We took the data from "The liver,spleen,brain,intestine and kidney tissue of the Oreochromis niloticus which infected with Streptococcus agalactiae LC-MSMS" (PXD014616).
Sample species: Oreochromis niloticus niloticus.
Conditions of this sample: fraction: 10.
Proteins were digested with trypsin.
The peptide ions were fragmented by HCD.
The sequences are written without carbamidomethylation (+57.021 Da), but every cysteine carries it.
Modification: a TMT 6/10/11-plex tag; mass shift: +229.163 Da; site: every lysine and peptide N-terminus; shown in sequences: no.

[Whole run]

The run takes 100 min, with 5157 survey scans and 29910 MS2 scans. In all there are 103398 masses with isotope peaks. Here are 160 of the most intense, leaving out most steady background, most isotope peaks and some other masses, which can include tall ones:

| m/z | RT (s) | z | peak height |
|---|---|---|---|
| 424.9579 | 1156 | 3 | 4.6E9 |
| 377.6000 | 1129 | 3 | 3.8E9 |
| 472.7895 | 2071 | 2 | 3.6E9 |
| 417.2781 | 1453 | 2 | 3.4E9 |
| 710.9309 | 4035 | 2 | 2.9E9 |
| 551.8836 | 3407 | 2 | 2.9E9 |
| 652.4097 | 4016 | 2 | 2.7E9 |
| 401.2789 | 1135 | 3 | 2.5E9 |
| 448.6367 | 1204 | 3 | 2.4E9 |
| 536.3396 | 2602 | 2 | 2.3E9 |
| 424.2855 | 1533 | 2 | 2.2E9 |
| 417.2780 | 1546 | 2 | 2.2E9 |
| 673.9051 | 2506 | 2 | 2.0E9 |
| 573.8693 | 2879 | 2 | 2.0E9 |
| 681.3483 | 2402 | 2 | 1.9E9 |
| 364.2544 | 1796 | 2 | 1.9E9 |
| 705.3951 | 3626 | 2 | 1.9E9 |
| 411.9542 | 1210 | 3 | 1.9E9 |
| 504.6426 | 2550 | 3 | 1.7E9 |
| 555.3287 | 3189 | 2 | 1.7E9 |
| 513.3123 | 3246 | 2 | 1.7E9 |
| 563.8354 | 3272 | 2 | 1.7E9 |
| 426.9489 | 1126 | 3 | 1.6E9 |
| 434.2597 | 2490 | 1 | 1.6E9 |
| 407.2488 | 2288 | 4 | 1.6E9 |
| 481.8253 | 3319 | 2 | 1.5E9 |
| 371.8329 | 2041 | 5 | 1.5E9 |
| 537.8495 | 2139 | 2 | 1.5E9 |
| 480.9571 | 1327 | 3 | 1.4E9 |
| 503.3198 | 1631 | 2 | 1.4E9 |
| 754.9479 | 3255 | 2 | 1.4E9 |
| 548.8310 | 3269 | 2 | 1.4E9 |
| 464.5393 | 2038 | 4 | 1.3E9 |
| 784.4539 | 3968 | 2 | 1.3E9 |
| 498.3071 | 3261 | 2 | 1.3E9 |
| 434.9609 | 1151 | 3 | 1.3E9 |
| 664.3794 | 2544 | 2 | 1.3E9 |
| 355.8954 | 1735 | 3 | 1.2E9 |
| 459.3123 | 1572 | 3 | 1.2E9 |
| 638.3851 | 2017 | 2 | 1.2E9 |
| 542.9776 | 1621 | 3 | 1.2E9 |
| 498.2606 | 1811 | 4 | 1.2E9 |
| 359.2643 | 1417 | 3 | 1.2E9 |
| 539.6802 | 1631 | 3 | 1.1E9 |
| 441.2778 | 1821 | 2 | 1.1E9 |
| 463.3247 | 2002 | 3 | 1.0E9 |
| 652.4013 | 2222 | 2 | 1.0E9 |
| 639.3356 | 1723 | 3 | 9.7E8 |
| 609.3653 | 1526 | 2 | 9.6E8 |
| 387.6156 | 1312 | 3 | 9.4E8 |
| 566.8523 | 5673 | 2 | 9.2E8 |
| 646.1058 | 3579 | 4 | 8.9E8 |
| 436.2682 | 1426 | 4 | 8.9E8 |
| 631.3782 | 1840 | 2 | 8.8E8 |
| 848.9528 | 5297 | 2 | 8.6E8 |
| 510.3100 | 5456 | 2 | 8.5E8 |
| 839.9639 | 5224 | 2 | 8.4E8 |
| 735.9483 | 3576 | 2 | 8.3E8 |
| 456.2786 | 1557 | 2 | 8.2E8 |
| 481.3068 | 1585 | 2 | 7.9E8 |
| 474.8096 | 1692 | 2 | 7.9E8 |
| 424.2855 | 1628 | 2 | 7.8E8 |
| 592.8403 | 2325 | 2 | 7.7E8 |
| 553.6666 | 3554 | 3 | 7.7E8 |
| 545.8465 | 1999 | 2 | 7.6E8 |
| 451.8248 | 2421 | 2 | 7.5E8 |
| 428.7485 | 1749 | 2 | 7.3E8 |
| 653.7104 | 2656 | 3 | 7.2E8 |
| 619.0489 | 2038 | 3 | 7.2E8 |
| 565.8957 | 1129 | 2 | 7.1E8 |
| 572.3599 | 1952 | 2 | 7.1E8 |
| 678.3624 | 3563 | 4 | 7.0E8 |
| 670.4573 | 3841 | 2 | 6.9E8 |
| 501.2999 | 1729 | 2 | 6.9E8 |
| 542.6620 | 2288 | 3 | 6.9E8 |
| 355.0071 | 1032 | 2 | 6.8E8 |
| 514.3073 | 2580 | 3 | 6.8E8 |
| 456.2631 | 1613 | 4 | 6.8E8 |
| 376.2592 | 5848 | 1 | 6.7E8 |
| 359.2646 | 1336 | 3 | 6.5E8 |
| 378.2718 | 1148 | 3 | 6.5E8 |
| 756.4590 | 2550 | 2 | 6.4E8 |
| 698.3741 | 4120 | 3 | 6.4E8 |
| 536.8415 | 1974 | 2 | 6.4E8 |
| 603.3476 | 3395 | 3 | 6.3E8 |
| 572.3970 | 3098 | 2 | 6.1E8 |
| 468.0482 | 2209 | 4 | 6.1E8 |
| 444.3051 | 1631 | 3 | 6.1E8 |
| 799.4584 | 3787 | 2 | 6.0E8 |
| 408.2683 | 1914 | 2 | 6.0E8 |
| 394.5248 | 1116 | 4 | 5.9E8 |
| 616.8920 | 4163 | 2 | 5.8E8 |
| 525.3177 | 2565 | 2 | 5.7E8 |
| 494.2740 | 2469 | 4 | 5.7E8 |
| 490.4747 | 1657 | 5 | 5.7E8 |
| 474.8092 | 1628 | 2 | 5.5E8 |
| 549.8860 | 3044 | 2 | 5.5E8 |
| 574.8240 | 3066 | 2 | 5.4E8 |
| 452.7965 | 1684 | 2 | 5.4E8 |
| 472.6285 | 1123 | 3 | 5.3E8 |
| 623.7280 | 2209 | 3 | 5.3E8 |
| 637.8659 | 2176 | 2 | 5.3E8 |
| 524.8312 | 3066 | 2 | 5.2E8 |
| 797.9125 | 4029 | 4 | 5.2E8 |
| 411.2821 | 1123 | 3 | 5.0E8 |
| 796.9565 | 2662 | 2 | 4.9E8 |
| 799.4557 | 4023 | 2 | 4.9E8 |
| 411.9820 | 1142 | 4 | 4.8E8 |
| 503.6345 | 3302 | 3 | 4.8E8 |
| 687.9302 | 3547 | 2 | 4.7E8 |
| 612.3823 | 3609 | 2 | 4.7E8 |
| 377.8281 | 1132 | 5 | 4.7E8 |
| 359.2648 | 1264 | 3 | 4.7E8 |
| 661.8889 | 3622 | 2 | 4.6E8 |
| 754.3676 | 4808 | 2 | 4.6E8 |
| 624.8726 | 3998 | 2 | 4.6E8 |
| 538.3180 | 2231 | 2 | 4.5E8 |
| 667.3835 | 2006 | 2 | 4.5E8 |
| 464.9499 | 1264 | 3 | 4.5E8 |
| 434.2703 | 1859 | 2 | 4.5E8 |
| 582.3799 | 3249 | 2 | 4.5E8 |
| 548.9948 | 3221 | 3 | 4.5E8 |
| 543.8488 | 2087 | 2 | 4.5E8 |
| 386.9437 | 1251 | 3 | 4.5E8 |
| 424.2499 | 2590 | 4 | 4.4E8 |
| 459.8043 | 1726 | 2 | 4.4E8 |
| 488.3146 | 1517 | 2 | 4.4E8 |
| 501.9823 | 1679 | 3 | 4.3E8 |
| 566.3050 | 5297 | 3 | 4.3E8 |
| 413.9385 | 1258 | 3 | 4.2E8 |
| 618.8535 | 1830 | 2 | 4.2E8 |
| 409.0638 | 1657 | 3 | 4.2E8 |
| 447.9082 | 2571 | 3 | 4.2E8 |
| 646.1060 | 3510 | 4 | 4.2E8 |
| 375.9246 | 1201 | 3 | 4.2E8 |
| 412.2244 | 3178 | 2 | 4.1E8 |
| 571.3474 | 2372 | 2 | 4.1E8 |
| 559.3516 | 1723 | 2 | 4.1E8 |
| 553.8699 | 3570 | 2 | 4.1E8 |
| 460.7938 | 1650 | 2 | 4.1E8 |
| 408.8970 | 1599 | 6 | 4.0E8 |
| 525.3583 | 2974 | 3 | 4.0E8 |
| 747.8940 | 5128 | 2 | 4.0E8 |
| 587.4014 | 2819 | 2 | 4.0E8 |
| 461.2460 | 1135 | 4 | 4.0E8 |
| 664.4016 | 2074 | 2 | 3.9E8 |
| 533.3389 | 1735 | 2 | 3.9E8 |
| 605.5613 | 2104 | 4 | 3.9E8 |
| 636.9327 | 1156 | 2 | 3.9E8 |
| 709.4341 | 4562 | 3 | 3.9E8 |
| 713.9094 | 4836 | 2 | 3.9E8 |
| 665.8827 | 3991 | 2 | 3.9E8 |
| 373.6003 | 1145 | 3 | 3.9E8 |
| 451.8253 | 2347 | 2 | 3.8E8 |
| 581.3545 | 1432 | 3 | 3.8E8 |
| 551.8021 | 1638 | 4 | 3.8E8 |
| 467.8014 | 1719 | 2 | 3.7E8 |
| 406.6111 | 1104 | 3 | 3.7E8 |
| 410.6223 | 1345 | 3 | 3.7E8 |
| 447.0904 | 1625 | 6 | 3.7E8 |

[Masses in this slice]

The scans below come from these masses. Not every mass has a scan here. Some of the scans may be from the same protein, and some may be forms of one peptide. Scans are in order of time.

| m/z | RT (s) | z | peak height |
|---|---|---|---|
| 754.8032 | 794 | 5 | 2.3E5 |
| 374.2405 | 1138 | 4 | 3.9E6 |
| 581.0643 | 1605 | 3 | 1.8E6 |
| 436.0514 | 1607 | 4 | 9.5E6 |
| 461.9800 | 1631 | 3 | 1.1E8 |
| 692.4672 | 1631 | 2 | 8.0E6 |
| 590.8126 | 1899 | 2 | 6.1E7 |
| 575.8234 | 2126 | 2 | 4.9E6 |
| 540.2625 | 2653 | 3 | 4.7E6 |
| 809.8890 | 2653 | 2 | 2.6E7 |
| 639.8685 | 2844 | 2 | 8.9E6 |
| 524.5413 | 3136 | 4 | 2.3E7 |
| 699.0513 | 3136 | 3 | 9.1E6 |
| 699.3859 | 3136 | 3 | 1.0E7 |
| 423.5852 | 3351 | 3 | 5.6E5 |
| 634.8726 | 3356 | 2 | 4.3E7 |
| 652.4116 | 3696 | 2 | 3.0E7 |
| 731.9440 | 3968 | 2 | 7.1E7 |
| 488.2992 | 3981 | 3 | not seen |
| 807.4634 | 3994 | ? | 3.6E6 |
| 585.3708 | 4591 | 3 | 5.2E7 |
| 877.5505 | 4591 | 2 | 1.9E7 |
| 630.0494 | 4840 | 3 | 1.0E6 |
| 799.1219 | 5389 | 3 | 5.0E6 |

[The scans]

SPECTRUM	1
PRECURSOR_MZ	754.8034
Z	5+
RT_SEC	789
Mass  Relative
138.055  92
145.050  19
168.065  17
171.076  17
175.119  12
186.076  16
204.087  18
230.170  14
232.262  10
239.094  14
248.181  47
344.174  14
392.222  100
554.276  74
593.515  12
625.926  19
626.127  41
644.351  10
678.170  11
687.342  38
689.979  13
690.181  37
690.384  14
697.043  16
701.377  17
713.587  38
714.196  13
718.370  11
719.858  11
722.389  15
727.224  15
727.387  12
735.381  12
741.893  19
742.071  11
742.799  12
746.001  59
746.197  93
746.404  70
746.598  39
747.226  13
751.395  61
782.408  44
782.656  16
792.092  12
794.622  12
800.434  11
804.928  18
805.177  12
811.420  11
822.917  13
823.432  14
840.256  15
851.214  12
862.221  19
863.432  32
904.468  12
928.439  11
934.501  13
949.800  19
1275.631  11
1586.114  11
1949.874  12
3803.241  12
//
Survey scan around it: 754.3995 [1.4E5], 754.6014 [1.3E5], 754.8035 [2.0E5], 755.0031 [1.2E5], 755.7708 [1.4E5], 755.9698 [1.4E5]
Call: none found

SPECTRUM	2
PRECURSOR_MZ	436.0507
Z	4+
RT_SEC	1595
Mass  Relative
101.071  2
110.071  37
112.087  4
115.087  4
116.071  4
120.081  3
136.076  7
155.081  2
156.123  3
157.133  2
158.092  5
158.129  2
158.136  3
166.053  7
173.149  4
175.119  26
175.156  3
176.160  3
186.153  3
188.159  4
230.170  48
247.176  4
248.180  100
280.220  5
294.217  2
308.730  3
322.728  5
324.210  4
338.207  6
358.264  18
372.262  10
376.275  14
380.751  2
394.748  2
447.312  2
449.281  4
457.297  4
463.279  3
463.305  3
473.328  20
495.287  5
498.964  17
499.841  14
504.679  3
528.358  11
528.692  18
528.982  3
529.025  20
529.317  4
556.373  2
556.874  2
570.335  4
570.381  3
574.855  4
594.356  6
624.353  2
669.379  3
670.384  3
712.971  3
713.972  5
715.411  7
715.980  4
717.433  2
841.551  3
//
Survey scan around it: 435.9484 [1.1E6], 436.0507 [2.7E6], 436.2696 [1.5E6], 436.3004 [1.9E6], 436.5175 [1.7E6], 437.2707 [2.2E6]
Call: KGVPAKPK
Estimated probability: 90%
From: Ribosomal protein L4 (RPL4, A0A669EDP4)
Peak identities: 230.170 whole tag | 294.217 b1 2+ | 322.728 b2 2+ | 358.264 y1-H2O | 372.262 b3 2+ | 376.275 y1 | 473.328 y2 | 499.841 y5 2+

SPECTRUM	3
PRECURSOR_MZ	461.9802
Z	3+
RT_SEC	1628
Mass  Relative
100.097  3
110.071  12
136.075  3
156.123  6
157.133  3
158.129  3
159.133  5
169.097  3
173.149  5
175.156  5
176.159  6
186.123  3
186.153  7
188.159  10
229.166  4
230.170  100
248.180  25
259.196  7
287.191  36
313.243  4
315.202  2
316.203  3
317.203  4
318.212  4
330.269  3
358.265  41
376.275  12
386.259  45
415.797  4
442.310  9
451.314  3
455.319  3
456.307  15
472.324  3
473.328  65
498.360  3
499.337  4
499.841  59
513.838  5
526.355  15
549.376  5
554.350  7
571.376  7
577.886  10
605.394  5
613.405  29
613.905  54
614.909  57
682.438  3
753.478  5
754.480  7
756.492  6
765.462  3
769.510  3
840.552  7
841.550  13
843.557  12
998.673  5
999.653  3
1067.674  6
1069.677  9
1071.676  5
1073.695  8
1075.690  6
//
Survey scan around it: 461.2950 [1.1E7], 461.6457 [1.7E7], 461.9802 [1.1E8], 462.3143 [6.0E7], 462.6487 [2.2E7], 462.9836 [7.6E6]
Against scan 2, this peptide measures about 357.25 Da lighter. Shared peaks include scan 2's y1, y2 and y5 2+.
Call: GVPAKPK
Estimated probability: 99%
From: Ribosomal protein L4 (RPL4, A0A669EDP4)
Peak identities: 230.170 whole tag | 259.196 a1 | 287.191 b1 | 358.265 a2 | 376.275 y1 | 386.259 b2 | 415.797 y3 2+ | 451.314 y4 2+ | 455.319 a3 | 456.307 b5 2+ | 473.328 y2 | 499.841 y5 2+ | 526.355 a4 | 549.376 y6 2+ | 554.350 b4 | 998.673 y5

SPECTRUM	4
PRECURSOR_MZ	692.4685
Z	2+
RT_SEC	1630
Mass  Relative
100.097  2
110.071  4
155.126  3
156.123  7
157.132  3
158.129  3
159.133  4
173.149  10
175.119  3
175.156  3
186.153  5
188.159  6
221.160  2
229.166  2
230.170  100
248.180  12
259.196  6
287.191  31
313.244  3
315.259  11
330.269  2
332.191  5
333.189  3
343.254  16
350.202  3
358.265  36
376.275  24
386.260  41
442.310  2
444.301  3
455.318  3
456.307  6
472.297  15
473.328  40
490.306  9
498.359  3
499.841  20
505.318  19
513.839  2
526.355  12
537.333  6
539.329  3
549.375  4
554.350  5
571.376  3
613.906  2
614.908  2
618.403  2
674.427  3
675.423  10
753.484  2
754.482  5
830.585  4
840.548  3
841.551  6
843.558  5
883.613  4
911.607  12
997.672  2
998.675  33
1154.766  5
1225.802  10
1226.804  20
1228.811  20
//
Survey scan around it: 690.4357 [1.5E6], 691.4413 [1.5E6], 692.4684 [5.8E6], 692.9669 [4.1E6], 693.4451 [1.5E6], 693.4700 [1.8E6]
The same neutral mass as scan 3, in a different charge state and at about the same time. Recurring here: that scan's b2, b4, b5 2+, y1, y2, y5, y5 2+ and y6 2+.
Call: GVPAKPK
Estimated probability: 95%
From: Ribosomal protein L4 (RPL4, A0A669EDP4)
Peak identities: 230.170 whole tag | 259.196 a1 | 287.191 b1 | 358.265 a2 | 376.275 y1 | 386.260 b2 | 455.318 a3 | 456.307 b5 2+ | 473.328 y2 | 499.841 y5 2+ | 526.355 a4 | 549.375 y6 2+ | 554.350 b4 | 830.585 y3 | 883.613 y4-H2O | 911.607 b5 | 998.675 y5

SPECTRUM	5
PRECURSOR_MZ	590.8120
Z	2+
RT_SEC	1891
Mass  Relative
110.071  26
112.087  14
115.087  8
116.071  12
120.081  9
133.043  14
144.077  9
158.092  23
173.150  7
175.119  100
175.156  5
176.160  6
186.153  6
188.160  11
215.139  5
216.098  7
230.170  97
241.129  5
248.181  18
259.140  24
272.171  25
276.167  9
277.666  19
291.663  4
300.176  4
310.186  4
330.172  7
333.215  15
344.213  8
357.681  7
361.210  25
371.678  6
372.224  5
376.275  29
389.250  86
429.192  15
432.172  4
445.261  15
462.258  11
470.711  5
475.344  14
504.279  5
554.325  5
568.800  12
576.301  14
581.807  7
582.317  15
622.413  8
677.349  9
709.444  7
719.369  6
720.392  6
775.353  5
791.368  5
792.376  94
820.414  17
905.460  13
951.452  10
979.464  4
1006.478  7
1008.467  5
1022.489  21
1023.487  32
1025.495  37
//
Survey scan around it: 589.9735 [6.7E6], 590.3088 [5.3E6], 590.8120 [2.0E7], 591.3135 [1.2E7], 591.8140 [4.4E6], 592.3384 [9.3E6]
Call: MTNTDLTR
Estimated probability: 99%
From: Ribosomal protein L4 (RPL4, A0A669EDP4)
Peak identities: 112.087 immonium R-NH3 | 158.092 y1-NH3 | 175.119 y1 | 215.139 int(LT) | 216.098 int(TN) | 230.170 whole tag | 259.140 y2-NH3 | 276.167 y2 | 333.215 a1 | 361.210 b1 | 372.224 y3-NH3 | 389.250 y3 | 432.172 int(TNTD) | 462.258 b2 | 504.279 y4 | 576.301 b3 | 581.807 prec-H2O 2+ | 677.349 b4 | 719.369 y6 | 775.353 b5-NH3 | 792.376 b5 | 820.414 y7 | 905.460 b6

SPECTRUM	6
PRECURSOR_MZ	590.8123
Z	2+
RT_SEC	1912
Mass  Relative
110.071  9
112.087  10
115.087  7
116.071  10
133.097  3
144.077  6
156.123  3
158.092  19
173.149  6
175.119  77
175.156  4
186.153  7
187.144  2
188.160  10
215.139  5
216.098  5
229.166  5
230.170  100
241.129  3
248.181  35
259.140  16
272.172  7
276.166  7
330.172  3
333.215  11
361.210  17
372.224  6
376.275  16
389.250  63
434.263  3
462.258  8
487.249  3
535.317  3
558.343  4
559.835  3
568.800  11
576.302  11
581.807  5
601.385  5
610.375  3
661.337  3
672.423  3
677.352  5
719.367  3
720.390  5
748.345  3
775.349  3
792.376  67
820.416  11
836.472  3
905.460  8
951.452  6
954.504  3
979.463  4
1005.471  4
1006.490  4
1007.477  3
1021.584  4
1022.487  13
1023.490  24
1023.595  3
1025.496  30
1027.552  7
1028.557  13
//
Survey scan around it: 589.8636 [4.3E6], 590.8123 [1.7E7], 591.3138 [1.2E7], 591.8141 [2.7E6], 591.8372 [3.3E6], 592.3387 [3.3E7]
Same precursor as scan 5 and at about the same time. Shared peaks include that scan's b4, b5, b6, y1, y2, y3, y6 and y7.
Call: MTNTDLTR
Estimated probability: 99%
From: Ribosomal protein L4 (RPL4, A0A669EDP4)
Peak identities: 112.087 immonium R-NH3 | 158.092 y1-NH3 | 175.119 y1 | 187.144 int(LT-CO) | 215.139 int(LT) | 216.098 int(TN) | 230.170 whole tag | 259.140 y2-NH3 | 276.166 y2 | 333.215 a1 | 361.210 b1 | 372.224 y3-NH3 | 389.250 y3 | 434.263 a2 | 462.258 b2 | 487.249 y4-NH3 | 576.302 b3 | 581.807 prec-H2O 2+ | 677.352 b4 | 719.367 y6 | 775.349 b5-NH3 | 792.376 b5 | 820.416 y7 | 905.460 b6

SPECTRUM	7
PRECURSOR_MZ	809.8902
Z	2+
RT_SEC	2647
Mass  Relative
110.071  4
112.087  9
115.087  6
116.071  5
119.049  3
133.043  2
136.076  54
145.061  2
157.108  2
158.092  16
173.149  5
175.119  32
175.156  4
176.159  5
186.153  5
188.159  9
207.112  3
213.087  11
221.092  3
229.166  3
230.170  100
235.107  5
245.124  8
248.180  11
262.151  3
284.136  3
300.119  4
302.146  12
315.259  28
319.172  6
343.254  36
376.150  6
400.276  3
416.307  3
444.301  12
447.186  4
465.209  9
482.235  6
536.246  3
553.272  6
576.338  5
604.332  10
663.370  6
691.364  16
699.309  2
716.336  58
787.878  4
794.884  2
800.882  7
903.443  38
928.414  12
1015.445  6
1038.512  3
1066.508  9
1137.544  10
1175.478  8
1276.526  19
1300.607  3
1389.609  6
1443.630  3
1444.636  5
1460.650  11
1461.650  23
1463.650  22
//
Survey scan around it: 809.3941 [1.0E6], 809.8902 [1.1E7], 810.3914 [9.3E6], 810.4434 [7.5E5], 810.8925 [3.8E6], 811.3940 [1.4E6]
Call: LTCSPDYAYGSR
Estimated probability: 99%
From: peptidylprolyl isomerase (LOC100707584, A0A669C5Y8)
Peak identities: 112.087 immonium R-NH3 | 133.043 immonium C(cam) | 136.076 immonium Y | 145.061 int(GS) | 157.108 y1-H2O | 158.092 y1-NH3 | 175.119 y1 | 207.112 int(YA-CO) | 213.087 int(PD) | 221.092 int(YG) | 230.170 whole tag | 235.107 int(YA) | 245.124 y2-NH3 | 262.151 y2 | 300.119 int(SPD) | 302.146 y3-NH3 | 315.259 a1 | 319.172 y3 | 343.254 b1 | 376.150 int(PDY) | 416.307 a2 | 444.301 b2 | 447.186 int(PDYA) | 465.209 y4-NH3 | 482.235 y4 | 536.246 y5-NH3 | 553.272 y5 | 576.338 a3 | 604.332 b3 | 663.370 a4 | 691.364 b4 | 699.309 y6-NH3 | 716.336 y6 | 800.882 prec-H2O 2+ | 903.443 b6 | 928.414 y8 | 1015.445 y9 | 1038.512 a7 | 1066.508 b7 | 1137.544 b8 | 1175.478 y10 | 1276.526 y11 | 1300.607 b9

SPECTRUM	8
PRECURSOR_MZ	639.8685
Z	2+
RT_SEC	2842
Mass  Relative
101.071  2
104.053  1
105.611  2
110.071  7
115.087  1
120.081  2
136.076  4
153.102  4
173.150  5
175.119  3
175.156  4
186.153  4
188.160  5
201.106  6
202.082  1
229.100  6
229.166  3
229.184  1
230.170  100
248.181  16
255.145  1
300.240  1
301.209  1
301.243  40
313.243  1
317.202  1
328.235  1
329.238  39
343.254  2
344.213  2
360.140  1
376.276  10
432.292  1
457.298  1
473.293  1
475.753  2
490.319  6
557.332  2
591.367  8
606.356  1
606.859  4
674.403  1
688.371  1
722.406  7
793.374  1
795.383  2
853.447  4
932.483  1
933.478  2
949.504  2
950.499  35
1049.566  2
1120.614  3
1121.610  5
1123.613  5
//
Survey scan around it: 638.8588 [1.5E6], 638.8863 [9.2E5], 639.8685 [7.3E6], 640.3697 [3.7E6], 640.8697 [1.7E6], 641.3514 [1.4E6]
Call: VPMMTNK
Estimated probability: 99%
From: Serpin peptidase inhibitor, clade D (heparin cofactor), member 1 (SERPIND1, I3KA95)
Peak identities: 104.053 immonium M | 201.106 int(PM-CO) | 229.100 int(PM) | 230.170 whole tag | 301.243 a1 | 329.238 b1 | 360.140 int(PMM) | 376.276 y1 | 473.293 y2-NH3 | 475.753 y6 2+ | 490.319 y2 | 557.332 b3 | 591.367 y3 | 688.371 b4 | 722.406 y4 | 853.447 y5 | 932.483 y6-H2O | 933.478 y6-NH3 | 950.499 y6

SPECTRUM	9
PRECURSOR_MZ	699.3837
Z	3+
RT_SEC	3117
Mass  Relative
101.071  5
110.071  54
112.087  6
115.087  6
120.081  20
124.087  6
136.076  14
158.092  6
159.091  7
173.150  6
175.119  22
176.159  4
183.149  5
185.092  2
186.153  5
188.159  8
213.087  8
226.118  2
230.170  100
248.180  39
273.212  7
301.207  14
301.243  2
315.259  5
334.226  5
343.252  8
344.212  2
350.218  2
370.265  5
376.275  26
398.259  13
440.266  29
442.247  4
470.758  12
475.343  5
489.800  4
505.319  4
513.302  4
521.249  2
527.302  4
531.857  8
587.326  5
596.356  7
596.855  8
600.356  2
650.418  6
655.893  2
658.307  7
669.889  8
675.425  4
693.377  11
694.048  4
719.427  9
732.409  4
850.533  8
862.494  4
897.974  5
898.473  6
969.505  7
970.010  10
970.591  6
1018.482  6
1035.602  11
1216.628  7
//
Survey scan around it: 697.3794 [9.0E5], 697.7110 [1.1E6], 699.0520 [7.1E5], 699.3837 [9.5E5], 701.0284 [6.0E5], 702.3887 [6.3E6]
Call: APIRPDVVNFVHTNMR at M+1
Estimated probability: 99%
From: Ribosomal protein L4 (RPL4, A0A669EDP4)
Peak identities: 110.071 immonium H | 112.087 immonium R-NH3 | 120.081 immonium F | 158.092 y1-NH3 | 175.119 y1 | 230.170 whole tag | 273.212 a1 | 301.207 b1 | 334.226 b4 2+ | 370.265 a2 | 398.259 b2 | 440.266 b6 2+ | 489.800 b7 2+ | 521.249 y4 | 596.356 b9 2+ | 596.855 b9 2+ iso1 | 650.418 b4-NH3 | 658.307 y5 | 669.889 b10 2+ | 693.377 prec-NH3 3+ | 719.427 b11 2+ | 862.494 b6-NH3 | 897.974 y15 2+ | 898.473 y15 2+ iso1 | 1018.482 y8 | 1216.628 y10

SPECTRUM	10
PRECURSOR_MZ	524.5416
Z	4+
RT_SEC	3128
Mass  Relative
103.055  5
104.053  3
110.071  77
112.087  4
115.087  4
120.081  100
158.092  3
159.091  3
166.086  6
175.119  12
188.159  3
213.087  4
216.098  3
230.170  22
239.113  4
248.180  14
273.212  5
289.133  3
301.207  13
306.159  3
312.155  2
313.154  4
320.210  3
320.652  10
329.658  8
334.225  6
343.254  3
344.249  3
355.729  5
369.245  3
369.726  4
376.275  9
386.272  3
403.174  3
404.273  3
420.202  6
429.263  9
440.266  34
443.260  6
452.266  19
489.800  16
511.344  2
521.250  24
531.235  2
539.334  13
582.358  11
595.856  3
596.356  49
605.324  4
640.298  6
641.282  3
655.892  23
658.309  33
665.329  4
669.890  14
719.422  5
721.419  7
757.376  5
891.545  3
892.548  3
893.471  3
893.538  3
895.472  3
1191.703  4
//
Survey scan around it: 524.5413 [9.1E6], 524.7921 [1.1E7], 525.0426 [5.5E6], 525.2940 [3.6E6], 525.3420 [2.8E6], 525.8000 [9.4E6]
Call: APIRPDVVNFVHTNMR
Estimated probability: 99%
From: Ribosomal protein L4 (RPL4, A0A669EDP4)
Peak identities: 104.053 immonium M | 110.071 immonium H | 112.087 immonium R-NH3 | 120.081 immonium F | 158.092 y1-NH3 | 175.119 y1 | 213.087 int(PD) | 216.098 int(TN) | 230.170 whole tag | 239.113 int(HT) | 273.212 a1 | 289.133 y2-NH3 | 301.207 b1 | 306.159 y2 | 312.155 int(PDV) | 320.652 y5-H2O 2+ | 329.658 y5 2+ | 334.225 b4 2+ | 403.174 y3-NH3 | 420.202 y3 | 440.266 b6 2+ | 489.800 b7 2+ | 511.344 b3 | 521.250 y4 | 539.334 b8 2+ | 596.356 b9 2+ | 640.298 y5-H2O | 641.282 y5-NH3 | 658.309 y5 | 669.890 b10 2+ | 719.422 b11 2+ | 757.376 y6 | 1191.703 b9

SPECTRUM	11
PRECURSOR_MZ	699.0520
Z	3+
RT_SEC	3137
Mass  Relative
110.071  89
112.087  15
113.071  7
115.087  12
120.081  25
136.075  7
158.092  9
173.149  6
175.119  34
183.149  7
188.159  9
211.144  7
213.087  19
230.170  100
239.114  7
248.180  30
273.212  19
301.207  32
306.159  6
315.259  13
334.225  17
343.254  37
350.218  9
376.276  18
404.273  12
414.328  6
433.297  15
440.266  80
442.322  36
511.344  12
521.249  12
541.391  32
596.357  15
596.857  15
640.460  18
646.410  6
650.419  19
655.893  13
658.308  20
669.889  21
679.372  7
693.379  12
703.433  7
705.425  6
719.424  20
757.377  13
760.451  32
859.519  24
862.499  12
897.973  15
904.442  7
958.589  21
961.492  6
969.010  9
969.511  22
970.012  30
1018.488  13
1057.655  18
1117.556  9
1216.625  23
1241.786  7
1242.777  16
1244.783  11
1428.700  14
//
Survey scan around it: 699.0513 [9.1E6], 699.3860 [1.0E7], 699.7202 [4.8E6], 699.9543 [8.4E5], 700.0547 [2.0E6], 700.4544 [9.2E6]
The same neutral mass as scan 10, in a different charge state and at about the same time. Recurring here: scan 10's b9 2+, b10 2+, b11 2+, y1, y2, y4, y5 and y6.
Call: APIRPDVVNFVHTNMR
Estimated probability: 99%
From: Ribosomal protein L4 (RPL4, A0A669EDP4)
Peak identities: 110.071 immonium H | 112.087 immonium R-NH3 | 120.081 immonium F | 158.092 y1-NH3 | 175.119 y1 | 183.149 int(PI-CO) | 211.144 int(PI) | 213.087 int(PD) | 230.170 whole tag | 239.114 int(HT) | 273.212 a1 | 301.207 b1 | 306.159 y2 | 334.225 b4 2+ | 440.266 b6 2+ | 511.344 b3 | 521.249 y4 | 596.357 b9 2+ | 596.857 b9 2+ iso1 | 650.419 b4-NH3 | 658.308 y5 | 669.889 b10 2+ | 693.379 prec-NH3 3+ | 719.424 b11 2+ | 757.377 y6 | 862.499 b6-NH3 | 897.973 y15 2+ | 904.442 y7 | 1018.488 y8 | 1117.556 y9 | 1216.625 y10 | 1428.700 y12

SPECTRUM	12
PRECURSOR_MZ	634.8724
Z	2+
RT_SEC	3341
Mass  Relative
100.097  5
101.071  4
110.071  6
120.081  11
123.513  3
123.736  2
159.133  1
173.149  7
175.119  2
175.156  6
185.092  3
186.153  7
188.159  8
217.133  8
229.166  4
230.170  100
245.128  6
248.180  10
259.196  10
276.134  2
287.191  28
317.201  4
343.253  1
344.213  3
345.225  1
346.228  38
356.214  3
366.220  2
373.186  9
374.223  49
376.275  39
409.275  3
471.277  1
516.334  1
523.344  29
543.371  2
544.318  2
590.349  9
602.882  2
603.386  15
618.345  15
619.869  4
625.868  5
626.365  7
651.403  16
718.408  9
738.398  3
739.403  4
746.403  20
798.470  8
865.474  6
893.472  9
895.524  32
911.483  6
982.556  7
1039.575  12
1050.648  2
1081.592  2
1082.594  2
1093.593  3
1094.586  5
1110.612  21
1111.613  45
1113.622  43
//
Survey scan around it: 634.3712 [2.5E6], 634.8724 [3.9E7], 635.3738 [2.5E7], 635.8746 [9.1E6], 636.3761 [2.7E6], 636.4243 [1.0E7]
Call: GSPFQFK
Estimated probability: 99%
From: peptidylprolyl isomerase (LOC100707584, A0A669C5Y8)
Peak identities: 101.071 immonium Q | 120.081 immonium F | 185.092 int(SP) | 217.133 int(PF-CO) | 230.170 whole tag | 245.128 int(PF) | 259.196 a1 | 276.134 int(FQ) | 287.191 b1 | 346.228 a2 | 356.214 b2-H2O | 373.186 int(PFQ) | 374.223 b2 | 376.275 y1 | 471.277 b3 | 523.344 y2 | 590.349 a4 | 618.345 b4 | 625.868 prec-H2O 2+ | 626.365 prec-NH3 2+ | 651.403 y3 | 718.408 a5 | 746.403 b5 | 798.470 y4 | 865.474 a6 | 893.472 b6 | 895.524 y5 | 982.556 y6

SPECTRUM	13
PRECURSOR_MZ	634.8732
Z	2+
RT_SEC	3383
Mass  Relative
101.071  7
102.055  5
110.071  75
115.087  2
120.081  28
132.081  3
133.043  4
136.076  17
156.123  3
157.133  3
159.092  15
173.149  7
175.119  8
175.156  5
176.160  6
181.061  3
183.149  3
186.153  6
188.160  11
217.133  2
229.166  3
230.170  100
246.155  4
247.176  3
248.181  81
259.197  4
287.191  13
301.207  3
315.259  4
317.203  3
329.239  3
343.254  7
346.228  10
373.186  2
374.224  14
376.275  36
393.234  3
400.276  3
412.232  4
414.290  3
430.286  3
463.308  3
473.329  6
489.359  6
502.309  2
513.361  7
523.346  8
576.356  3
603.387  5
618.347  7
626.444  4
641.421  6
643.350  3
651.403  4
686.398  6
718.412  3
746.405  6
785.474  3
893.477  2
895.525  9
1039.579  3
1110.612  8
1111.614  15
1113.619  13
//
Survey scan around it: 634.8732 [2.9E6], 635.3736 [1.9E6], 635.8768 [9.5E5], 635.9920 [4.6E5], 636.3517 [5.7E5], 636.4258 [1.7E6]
Same precursor as scan 12. Shared peaks include scan 12's b2, b4, b5, b6, y1, y2, y3 and y5.
Call: GSPFQFK
Estimated probability: 90%
From: peptidylprolyl isomerase (LOC100707584, A0A669C5Y8)
Peak identities: 101.071 immonium Q | 120.081 immonium F | 230.170 whole tag | 259.197 a1 | 287.191 b1 | 346.228 a2 | 373.186 int(PFQ) | 374.224 b2 | 376.275 y1 | 523.346 y2 | 618.347 b4 | 651.403 y3 | 718.412 a5 | 746.405 b5 | 893.477 b6 | 895.525 y5

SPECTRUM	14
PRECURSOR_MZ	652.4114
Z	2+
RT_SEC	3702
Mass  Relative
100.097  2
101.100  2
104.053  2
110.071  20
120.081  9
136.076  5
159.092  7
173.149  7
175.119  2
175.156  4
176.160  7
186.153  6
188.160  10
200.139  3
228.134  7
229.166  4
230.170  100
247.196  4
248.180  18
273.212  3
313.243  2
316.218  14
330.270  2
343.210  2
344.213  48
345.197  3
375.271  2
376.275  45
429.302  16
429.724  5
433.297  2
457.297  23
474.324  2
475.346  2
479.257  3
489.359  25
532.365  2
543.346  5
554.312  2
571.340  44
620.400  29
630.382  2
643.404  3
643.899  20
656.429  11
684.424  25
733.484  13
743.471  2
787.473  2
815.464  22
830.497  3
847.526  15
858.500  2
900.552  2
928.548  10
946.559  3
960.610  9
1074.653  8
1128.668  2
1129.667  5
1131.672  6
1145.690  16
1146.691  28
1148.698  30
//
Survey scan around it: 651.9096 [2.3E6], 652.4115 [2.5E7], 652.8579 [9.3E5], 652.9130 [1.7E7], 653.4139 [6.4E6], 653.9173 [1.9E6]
Call: NLNIMLK
Estimated probability: 95%
From: Ribosomal protein L4 (RPL4, A0A669EDP4)
Peak identities: 104.053 immonium M | 200.139 int(LN-CO) | 228.134 int(LN) | 230.170 whole tag | 316.218 a1 | 344.213 b1 | 376.275 y1 | 429.302 a2 | 457.297 b2 | 489.359 y2 | 543.346 a3 | 554.312 b3-NH3 | 571.340 b3 | 620.400 y3 | 643.404 prec-H2O 2+ | 643.899 prec-NH3 2+ | 656.429 a4 | 684.424 b4 | 733.484 y4 | 787.473 a5 | 815.464 b5 | 830.497 y5-NH3 | 847.526 y5 | 900.552 a6 | 928.548 b6 | 960.610 y6

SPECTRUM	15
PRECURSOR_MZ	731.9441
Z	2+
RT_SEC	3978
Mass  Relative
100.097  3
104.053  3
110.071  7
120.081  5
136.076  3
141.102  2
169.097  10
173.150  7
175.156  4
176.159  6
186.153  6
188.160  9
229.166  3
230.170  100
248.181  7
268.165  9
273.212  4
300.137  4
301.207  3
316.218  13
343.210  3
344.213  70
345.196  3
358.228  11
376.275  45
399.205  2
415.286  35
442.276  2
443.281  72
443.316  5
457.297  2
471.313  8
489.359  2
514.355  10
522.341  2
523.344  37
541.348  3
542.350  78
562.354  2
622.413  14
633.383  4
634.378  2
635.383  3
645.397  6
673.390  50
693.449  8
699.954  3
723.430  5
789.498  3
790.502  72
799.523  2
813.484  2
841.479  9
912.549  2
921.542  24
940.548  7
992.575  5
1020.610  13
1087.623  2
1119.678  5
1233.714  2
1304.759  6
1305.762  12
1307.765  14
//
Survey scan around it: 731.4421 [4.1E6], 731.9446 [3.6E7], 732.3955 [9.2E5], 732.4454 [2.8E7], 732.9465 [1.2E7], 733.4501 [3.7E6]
Call: NVVMPAVFK
Estimated probability: 99%
From: Ribosomal protein L4 (RPL4, A0A669EDP4)
Peak identities: 104.053 immonium M | 120.081 immonium F | 141.102 int(PA-CO) | 169.097 int(PA) | 230.170 whole tag | 268.165 int(PAV) | 300.137 int(MPA) | 316.218 a1 | 344.213 b1 | 376.275 y1 | 399.205 int(VMPA) | 415.286 a2 | 443.281 b2 | 514.355 a3 | 523.344 y2 | 542.350 b3 | 622.413 y3 | 645.397 a4 | 673.390 b4 | 693.449 y4 | 723.430 prec-NH3 2+ | 790.502 y5 | 813.484 a6 | 841.479 b6 | 912.549 a7 | 921.542 y6 | 940.548 b7 | 1020.610 y7 | 1087.623 b8 | 1119.678 y8

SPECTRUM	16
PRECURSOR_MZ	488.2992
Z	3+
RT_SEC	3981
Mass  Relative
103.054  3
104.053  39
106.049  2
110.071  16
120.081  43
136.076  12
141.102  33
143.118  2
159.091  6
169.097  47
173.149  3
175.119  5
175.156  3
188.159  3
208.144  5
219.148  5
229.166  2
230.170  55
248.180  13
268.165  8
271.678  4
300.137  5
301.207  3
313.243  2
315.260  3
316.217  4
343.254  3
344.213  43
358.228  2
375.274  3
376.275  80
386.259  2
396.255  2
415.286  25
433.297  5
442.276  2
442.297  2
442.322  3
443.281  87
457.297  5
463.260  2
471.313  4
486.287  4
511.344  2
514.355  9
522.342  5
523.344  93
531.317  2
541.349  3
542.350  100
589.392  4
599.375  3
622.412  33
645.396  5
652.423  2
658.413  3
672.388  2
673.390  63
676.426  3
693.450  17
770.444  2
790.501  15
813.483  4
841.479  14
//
Same neutral mass as scan 15, at another charge and at about the same time. The peaks in common include scan 15's b3, b4, b6, y1, y2, y3, y4 and y5.
Call: NVVMPAVFK
Estimated probability: 99%
From: Ribosomal protein L4 (RPL4, A0A669EDP4)
Peak identities: 104.053 immonium M | 120.081 immonium F | 141.102 int(PA-CO) | 169.097 int(PA) | 230.170 whole tag | 268.165 int(PAV) | 300.137 int(MPA) | 316.217 a1 | 344.213 b1 | 376.275 y1 | 415.286 a2 | 443.281 b2 | 514.355 a3 | 523.344 y2 | 542.350 b3 | 622.412 y3 | 645.396 a4 | 673.390 b4 | 676.426 y4-NH3 | 693.450 y4 | 770.444 b5 | 790.501 y5 | 813.483 a6 | 841.479 b6

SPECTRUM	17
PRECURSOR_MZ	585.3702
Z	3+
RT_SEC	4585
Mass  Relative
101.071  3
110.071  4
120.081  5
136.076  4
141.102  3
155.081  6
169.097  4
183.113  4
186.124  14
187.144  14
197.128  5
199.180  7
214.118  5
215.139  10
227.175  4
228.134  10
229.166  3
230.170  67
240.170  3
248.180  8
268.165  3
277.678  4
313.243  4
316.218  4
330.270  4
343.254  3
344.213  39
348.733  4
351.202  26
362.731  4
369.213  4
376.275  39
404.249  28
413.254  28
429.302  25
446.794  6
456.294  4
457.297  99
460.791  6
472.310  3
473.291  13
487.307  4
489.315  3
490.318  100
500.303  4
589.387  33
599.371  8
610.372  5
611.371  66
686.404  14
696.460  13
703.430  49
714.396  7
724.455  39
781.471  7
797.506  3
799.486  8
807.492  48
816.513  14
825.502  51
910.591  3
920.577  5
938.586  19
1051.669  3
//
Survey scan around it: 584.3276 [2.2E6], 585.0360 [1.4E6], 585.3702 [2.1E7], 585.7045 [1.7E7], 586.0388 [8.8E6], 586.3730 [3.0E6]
Call: NIPGITLLNVNK
Estimated probability: 99%
From: Ribosomal protein L4 (RPL4, A0A669EDP4)
Peak identities: 155.081 int(PG) | 186.124 int(NV-CO) | 187.144 int(IT-CO) | 197.128 int(IT-H2O) | 199.180 int(LL-CO) | 214.118 int(NV) | 215.139 int(IT) | 227.175 int(LL) | 228.134 int(LN) | 230.170 whole tag | 268.165 int(IPG) | 316.218 a1 | 344.213 b1 | 369.213 int(PGIT) | 376.275 y1 | 429.302 a2 | 457.297 b2 | 472.310 y2-H2O | 473.291 y2-NH3 | 490.318 y2 | 589.387 y3 | 611.371 b4 | 686.404 y4-NH3 | 696.460 a5 | 703.430 y4 | 724.455 b5 | 797.506 a6 | 799.486 y5-NH3 | 807.492 b6-H2O | 816.513 y5 | 825.502 b6 | 910.591 a7 | 920.577 b7-H2O | 938.586 b7 | 1051.669 b8

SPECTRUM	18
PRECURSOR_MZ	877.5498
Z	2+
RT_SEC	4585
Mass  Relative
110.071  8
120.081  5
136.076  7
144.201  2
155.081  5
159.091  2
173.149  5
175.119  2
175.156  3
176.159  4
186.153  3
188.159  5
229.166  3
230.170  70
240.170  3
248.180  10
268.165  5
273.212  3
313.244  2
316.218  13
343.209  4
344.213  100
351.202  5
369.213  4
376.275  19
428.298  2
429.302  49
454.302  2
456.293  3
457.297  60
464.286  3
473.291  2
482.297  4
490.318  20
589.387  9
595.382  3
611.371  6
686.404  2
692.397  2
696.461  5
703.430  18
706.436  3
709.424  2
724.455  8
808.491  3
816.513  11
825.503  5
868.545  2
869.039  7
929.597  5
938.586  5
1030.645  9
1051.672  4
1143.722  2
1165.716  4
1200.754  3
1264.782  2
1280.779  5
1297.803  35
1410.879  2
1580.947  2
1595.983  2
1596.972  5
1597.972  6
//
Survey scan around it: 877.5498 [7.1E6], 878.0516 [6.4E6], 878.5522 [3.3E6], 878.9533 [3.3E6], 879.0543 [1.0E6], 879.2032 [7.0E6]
Same neutral mass as scan 17, in a different charge state and at about the same time. Shared peaks include scan 17's b6, b7, b8, y1, y2, y3, y4 and y5.
Call: NIPGITLLNVNK
Estimated probability: 99%
From: Ribosomal protein L4 (RPL4, A0A669EDP4)
Peak identities: 155.081 int(PG) | 230.170 whole tag | 268.165 int(IPG) | 316.218 a1 | 344.213 b1 | 369.213 int(PGIT) | 376.275 y1 | 429.302 a2 | 457.297 b2 | 473.291 y2-NH3 | 482.297 int(PGITL) | 490.318 y2 | 589.387 y3 | 595.382 int(PGITLL) | 611.371 b4 | 686.404 y4-NH3 | 696.461 a5 | 703.430 y4 | 724.455 b5 | 816.513 y5 | 825.503 b6 | 868.545 prec-H2O 2+ | 869.039 prec-NH3 2+ | 929.597 y6 | 938.586 b7 | 1030.645 y7 | 1051.672 b8 | 1143.722 y8 | 1165.716 b9 | 1200.754 y9 | 1264.782 b10 | 1280.779 y10-NH3 | 1297.803 y10 | 1410.879 y11

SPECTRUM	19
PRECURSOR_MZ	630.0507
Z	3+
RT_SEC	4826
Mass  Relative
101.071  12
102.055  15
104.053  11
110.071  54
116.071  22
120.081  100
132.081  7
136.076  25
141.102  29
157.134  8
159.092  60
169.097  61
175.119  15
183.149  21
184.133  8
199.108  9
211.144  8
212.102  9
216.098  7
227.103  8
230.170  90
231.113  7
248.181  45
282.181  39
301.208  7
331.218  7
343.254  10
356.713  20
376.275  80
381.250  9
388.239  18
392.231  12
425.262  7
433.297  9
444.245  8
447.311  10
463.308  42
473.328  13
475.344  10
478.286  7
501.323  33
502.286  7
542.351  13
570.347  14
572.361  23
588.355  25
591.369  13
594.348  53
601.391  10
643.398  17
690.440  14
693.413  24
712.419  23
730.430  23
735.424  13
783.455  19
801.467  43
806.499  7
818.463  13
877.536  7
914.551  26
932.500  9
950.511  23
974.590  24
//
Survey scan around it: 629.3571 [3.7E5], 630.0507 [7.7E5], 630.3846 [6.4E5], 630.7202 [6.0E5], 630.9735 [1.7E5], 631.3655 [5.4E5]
Call: SALAASAIPALVMSK
Estimated probability: 99%
From: Ribosomal protein L4 (RPL4, A0A669EDP4)
Peak identities: 104.053 immonium M | 230.170 whole tag | 282.181 int(AIP) | 376.275 y1 | 381.250 int(PALV) | 388.239 b2 | 463.308 y2 | 473.328 a3 | 501.323 b3 | 572.361 b4 | 594.348 y3 | 643.398 b5 | 693.413 y4 | 712.419 b6-H2O | 730.430 b6 | 783.455 b7-H2O | 801.467 b7 | 806.499 y5 | 877.536 y6 | 914.551 b8 | 974.590 y7

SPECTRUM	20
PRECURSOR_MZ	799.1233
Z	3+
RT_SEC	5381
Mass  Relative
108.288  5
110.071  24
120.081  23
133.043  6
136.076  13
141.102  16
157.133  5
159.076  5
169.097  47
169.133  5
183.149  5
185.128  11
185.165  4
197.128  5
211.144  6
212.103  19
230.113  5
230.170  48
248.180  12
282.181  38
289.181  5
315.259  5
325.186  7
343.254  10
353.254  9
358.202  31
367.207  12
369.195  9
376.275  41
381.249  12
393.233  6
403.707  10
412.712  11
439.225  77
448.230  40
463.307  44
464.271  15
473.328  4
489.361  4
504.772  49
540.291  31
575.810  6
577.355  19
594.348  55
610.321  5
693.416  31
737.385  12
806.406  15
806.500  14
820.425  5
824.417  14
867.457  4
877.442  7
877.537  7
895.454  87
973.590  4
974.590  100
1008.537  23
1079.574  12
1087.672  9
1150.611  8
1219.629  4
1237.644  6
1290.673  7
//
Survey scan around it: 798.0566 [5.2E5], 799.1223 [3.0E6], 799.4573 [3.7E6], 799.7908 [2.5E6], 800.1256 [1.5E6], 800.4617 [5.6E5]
Compared with scan 19, this peptide measures about 507.22 Da heavier. Shared peaks include that scan's y1, y2, y3, y4, y5, y6 and y7. Moved by the same mass: that scan's b2 to 895.454 (b6 here), b3 to 1008.537 (b7 here), b4 to 1079.574 (b8 here), b5 to 1150.611 (b9 here), b6 to 1237.644 (b10 here).
Call: YAICSALAASAIPALVMSK
Estimated probability: 99%
From: Ribosomal protein L4 (RPL4, A0A669EDP4)
Peak identities: 133.043 immonium C(cam) | 136.076 immonium Y | 141.102 int(PA-CO) | 157.133 int(AI-CO) | 159.076 int(SA) | 169.097 int(PA) | 183.149 int(IP-CO) | 185.128 int(AI) | 211.144 int(IP) | 212.103 int(AAS-H2O) | 230.113 int(AAS) | 230.170 whole tag | 282.181 int(AIP) | 376.275 y1 | 381.249 int(PALV) | 393.233 b1 | 463.307 y2 | 464.271 b2 | 577.355 b3 | 594.348 y3 | 693.416 y4 | 737.385 b4 | 806.406 b5-H2O | 806.500 y5 | 824.417 b5 | 867.457 a6 | 877.442 b6-H2O | 877.537 y6 | 895.454 b6 | 974.590 y7 | 1008.537 b7 | 1079.574 b8 | 1087.672 y8 | 1150.611 b9 | 1219.629 b10-H2O | 1237.644 b10 | 1290.673 b11-H2O

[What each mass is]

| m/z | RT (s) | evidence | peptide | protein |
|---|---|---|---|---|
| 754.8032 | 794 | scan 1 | unlabelled | - |
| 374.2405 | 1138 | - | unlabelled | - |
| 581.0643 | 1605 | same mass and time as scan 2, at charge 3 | KGVPAKPK | RPL4 |
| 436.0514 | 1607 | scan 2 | KGVPAKPK | RPL4 |
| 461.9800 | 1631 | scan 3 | GVPAKPK | RPL4 |
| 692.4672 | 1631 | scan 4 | GVPAKPK | RPL4 |
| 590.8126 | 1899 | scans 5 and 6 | MTNTDLTR | RPL4 |
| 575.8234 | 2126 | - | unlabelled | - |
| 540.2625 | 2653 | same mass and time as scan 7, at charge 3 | LTCSPDYAYGSR | peptidylprolyl isomerase (A0A669C5Y8) |
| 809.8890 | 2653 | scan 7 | LTCSPDYAYGSR | peptidylprolyl isomerase (A0A669C5Y8) |
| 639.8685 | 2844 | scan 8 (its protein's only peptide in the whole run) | VPMMTNK | SERPIND1 (rests on one peptide) |
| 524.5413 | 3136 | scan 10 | APIRPDVVNFVHTNMR | RPL4 |
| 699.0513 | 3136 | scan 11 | APIRPDVVNFVHTNMR | RPL4 |
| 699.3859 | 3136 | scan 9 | APIRPDVVNFVHTNMR at M+1 | RPL4 |
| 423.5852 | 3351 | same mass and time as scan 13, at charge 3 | GSPFQFK | peptidylprolyl isomerase (A0A669C5Y8) |
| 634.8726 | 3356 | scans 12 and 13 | GSPFQFK | peptidylprolyl isomerase (A0A669C5Y8) |
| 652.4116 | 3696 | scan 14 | NLNIMLK | RPL4 |
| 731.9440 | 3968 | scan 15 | NVVMPAVFK | RPL4 |
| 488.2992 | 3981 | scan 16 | NVVMPAVFK | RPL4 |
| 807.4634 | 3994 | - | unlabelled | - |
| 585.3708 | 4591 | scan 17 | NIPGITLLNVNK | RPL4 |
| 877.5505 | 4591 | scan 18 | NIPGITLLNVNK | RPL4 |
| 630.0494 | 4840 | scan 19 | SALAASAIPALVMSK | RPL4 |
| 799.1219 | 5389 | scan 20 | YAICSALAASAIPALVMSK | RPL4 |

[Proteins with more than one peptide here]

- Scans 2, 3, 4, 5, 6, 9, 10, 11, 14, 15, 16, 17, 18, 19 and 20: 9 peptides of Ribosomal protein L4 (RPL4, A0A669EDP4). These scans cover residues 24-48, 125-143, 226-237, 287-294, 324-330 and 364-371 of its 372 residues.
- Scans 7, 12 and 13: 2 peptides of peptidylprolyl isomerase (LOC100707584, A0A669C5Y8). These scans cover residues 44-50 and 75-86 of its 107 residues.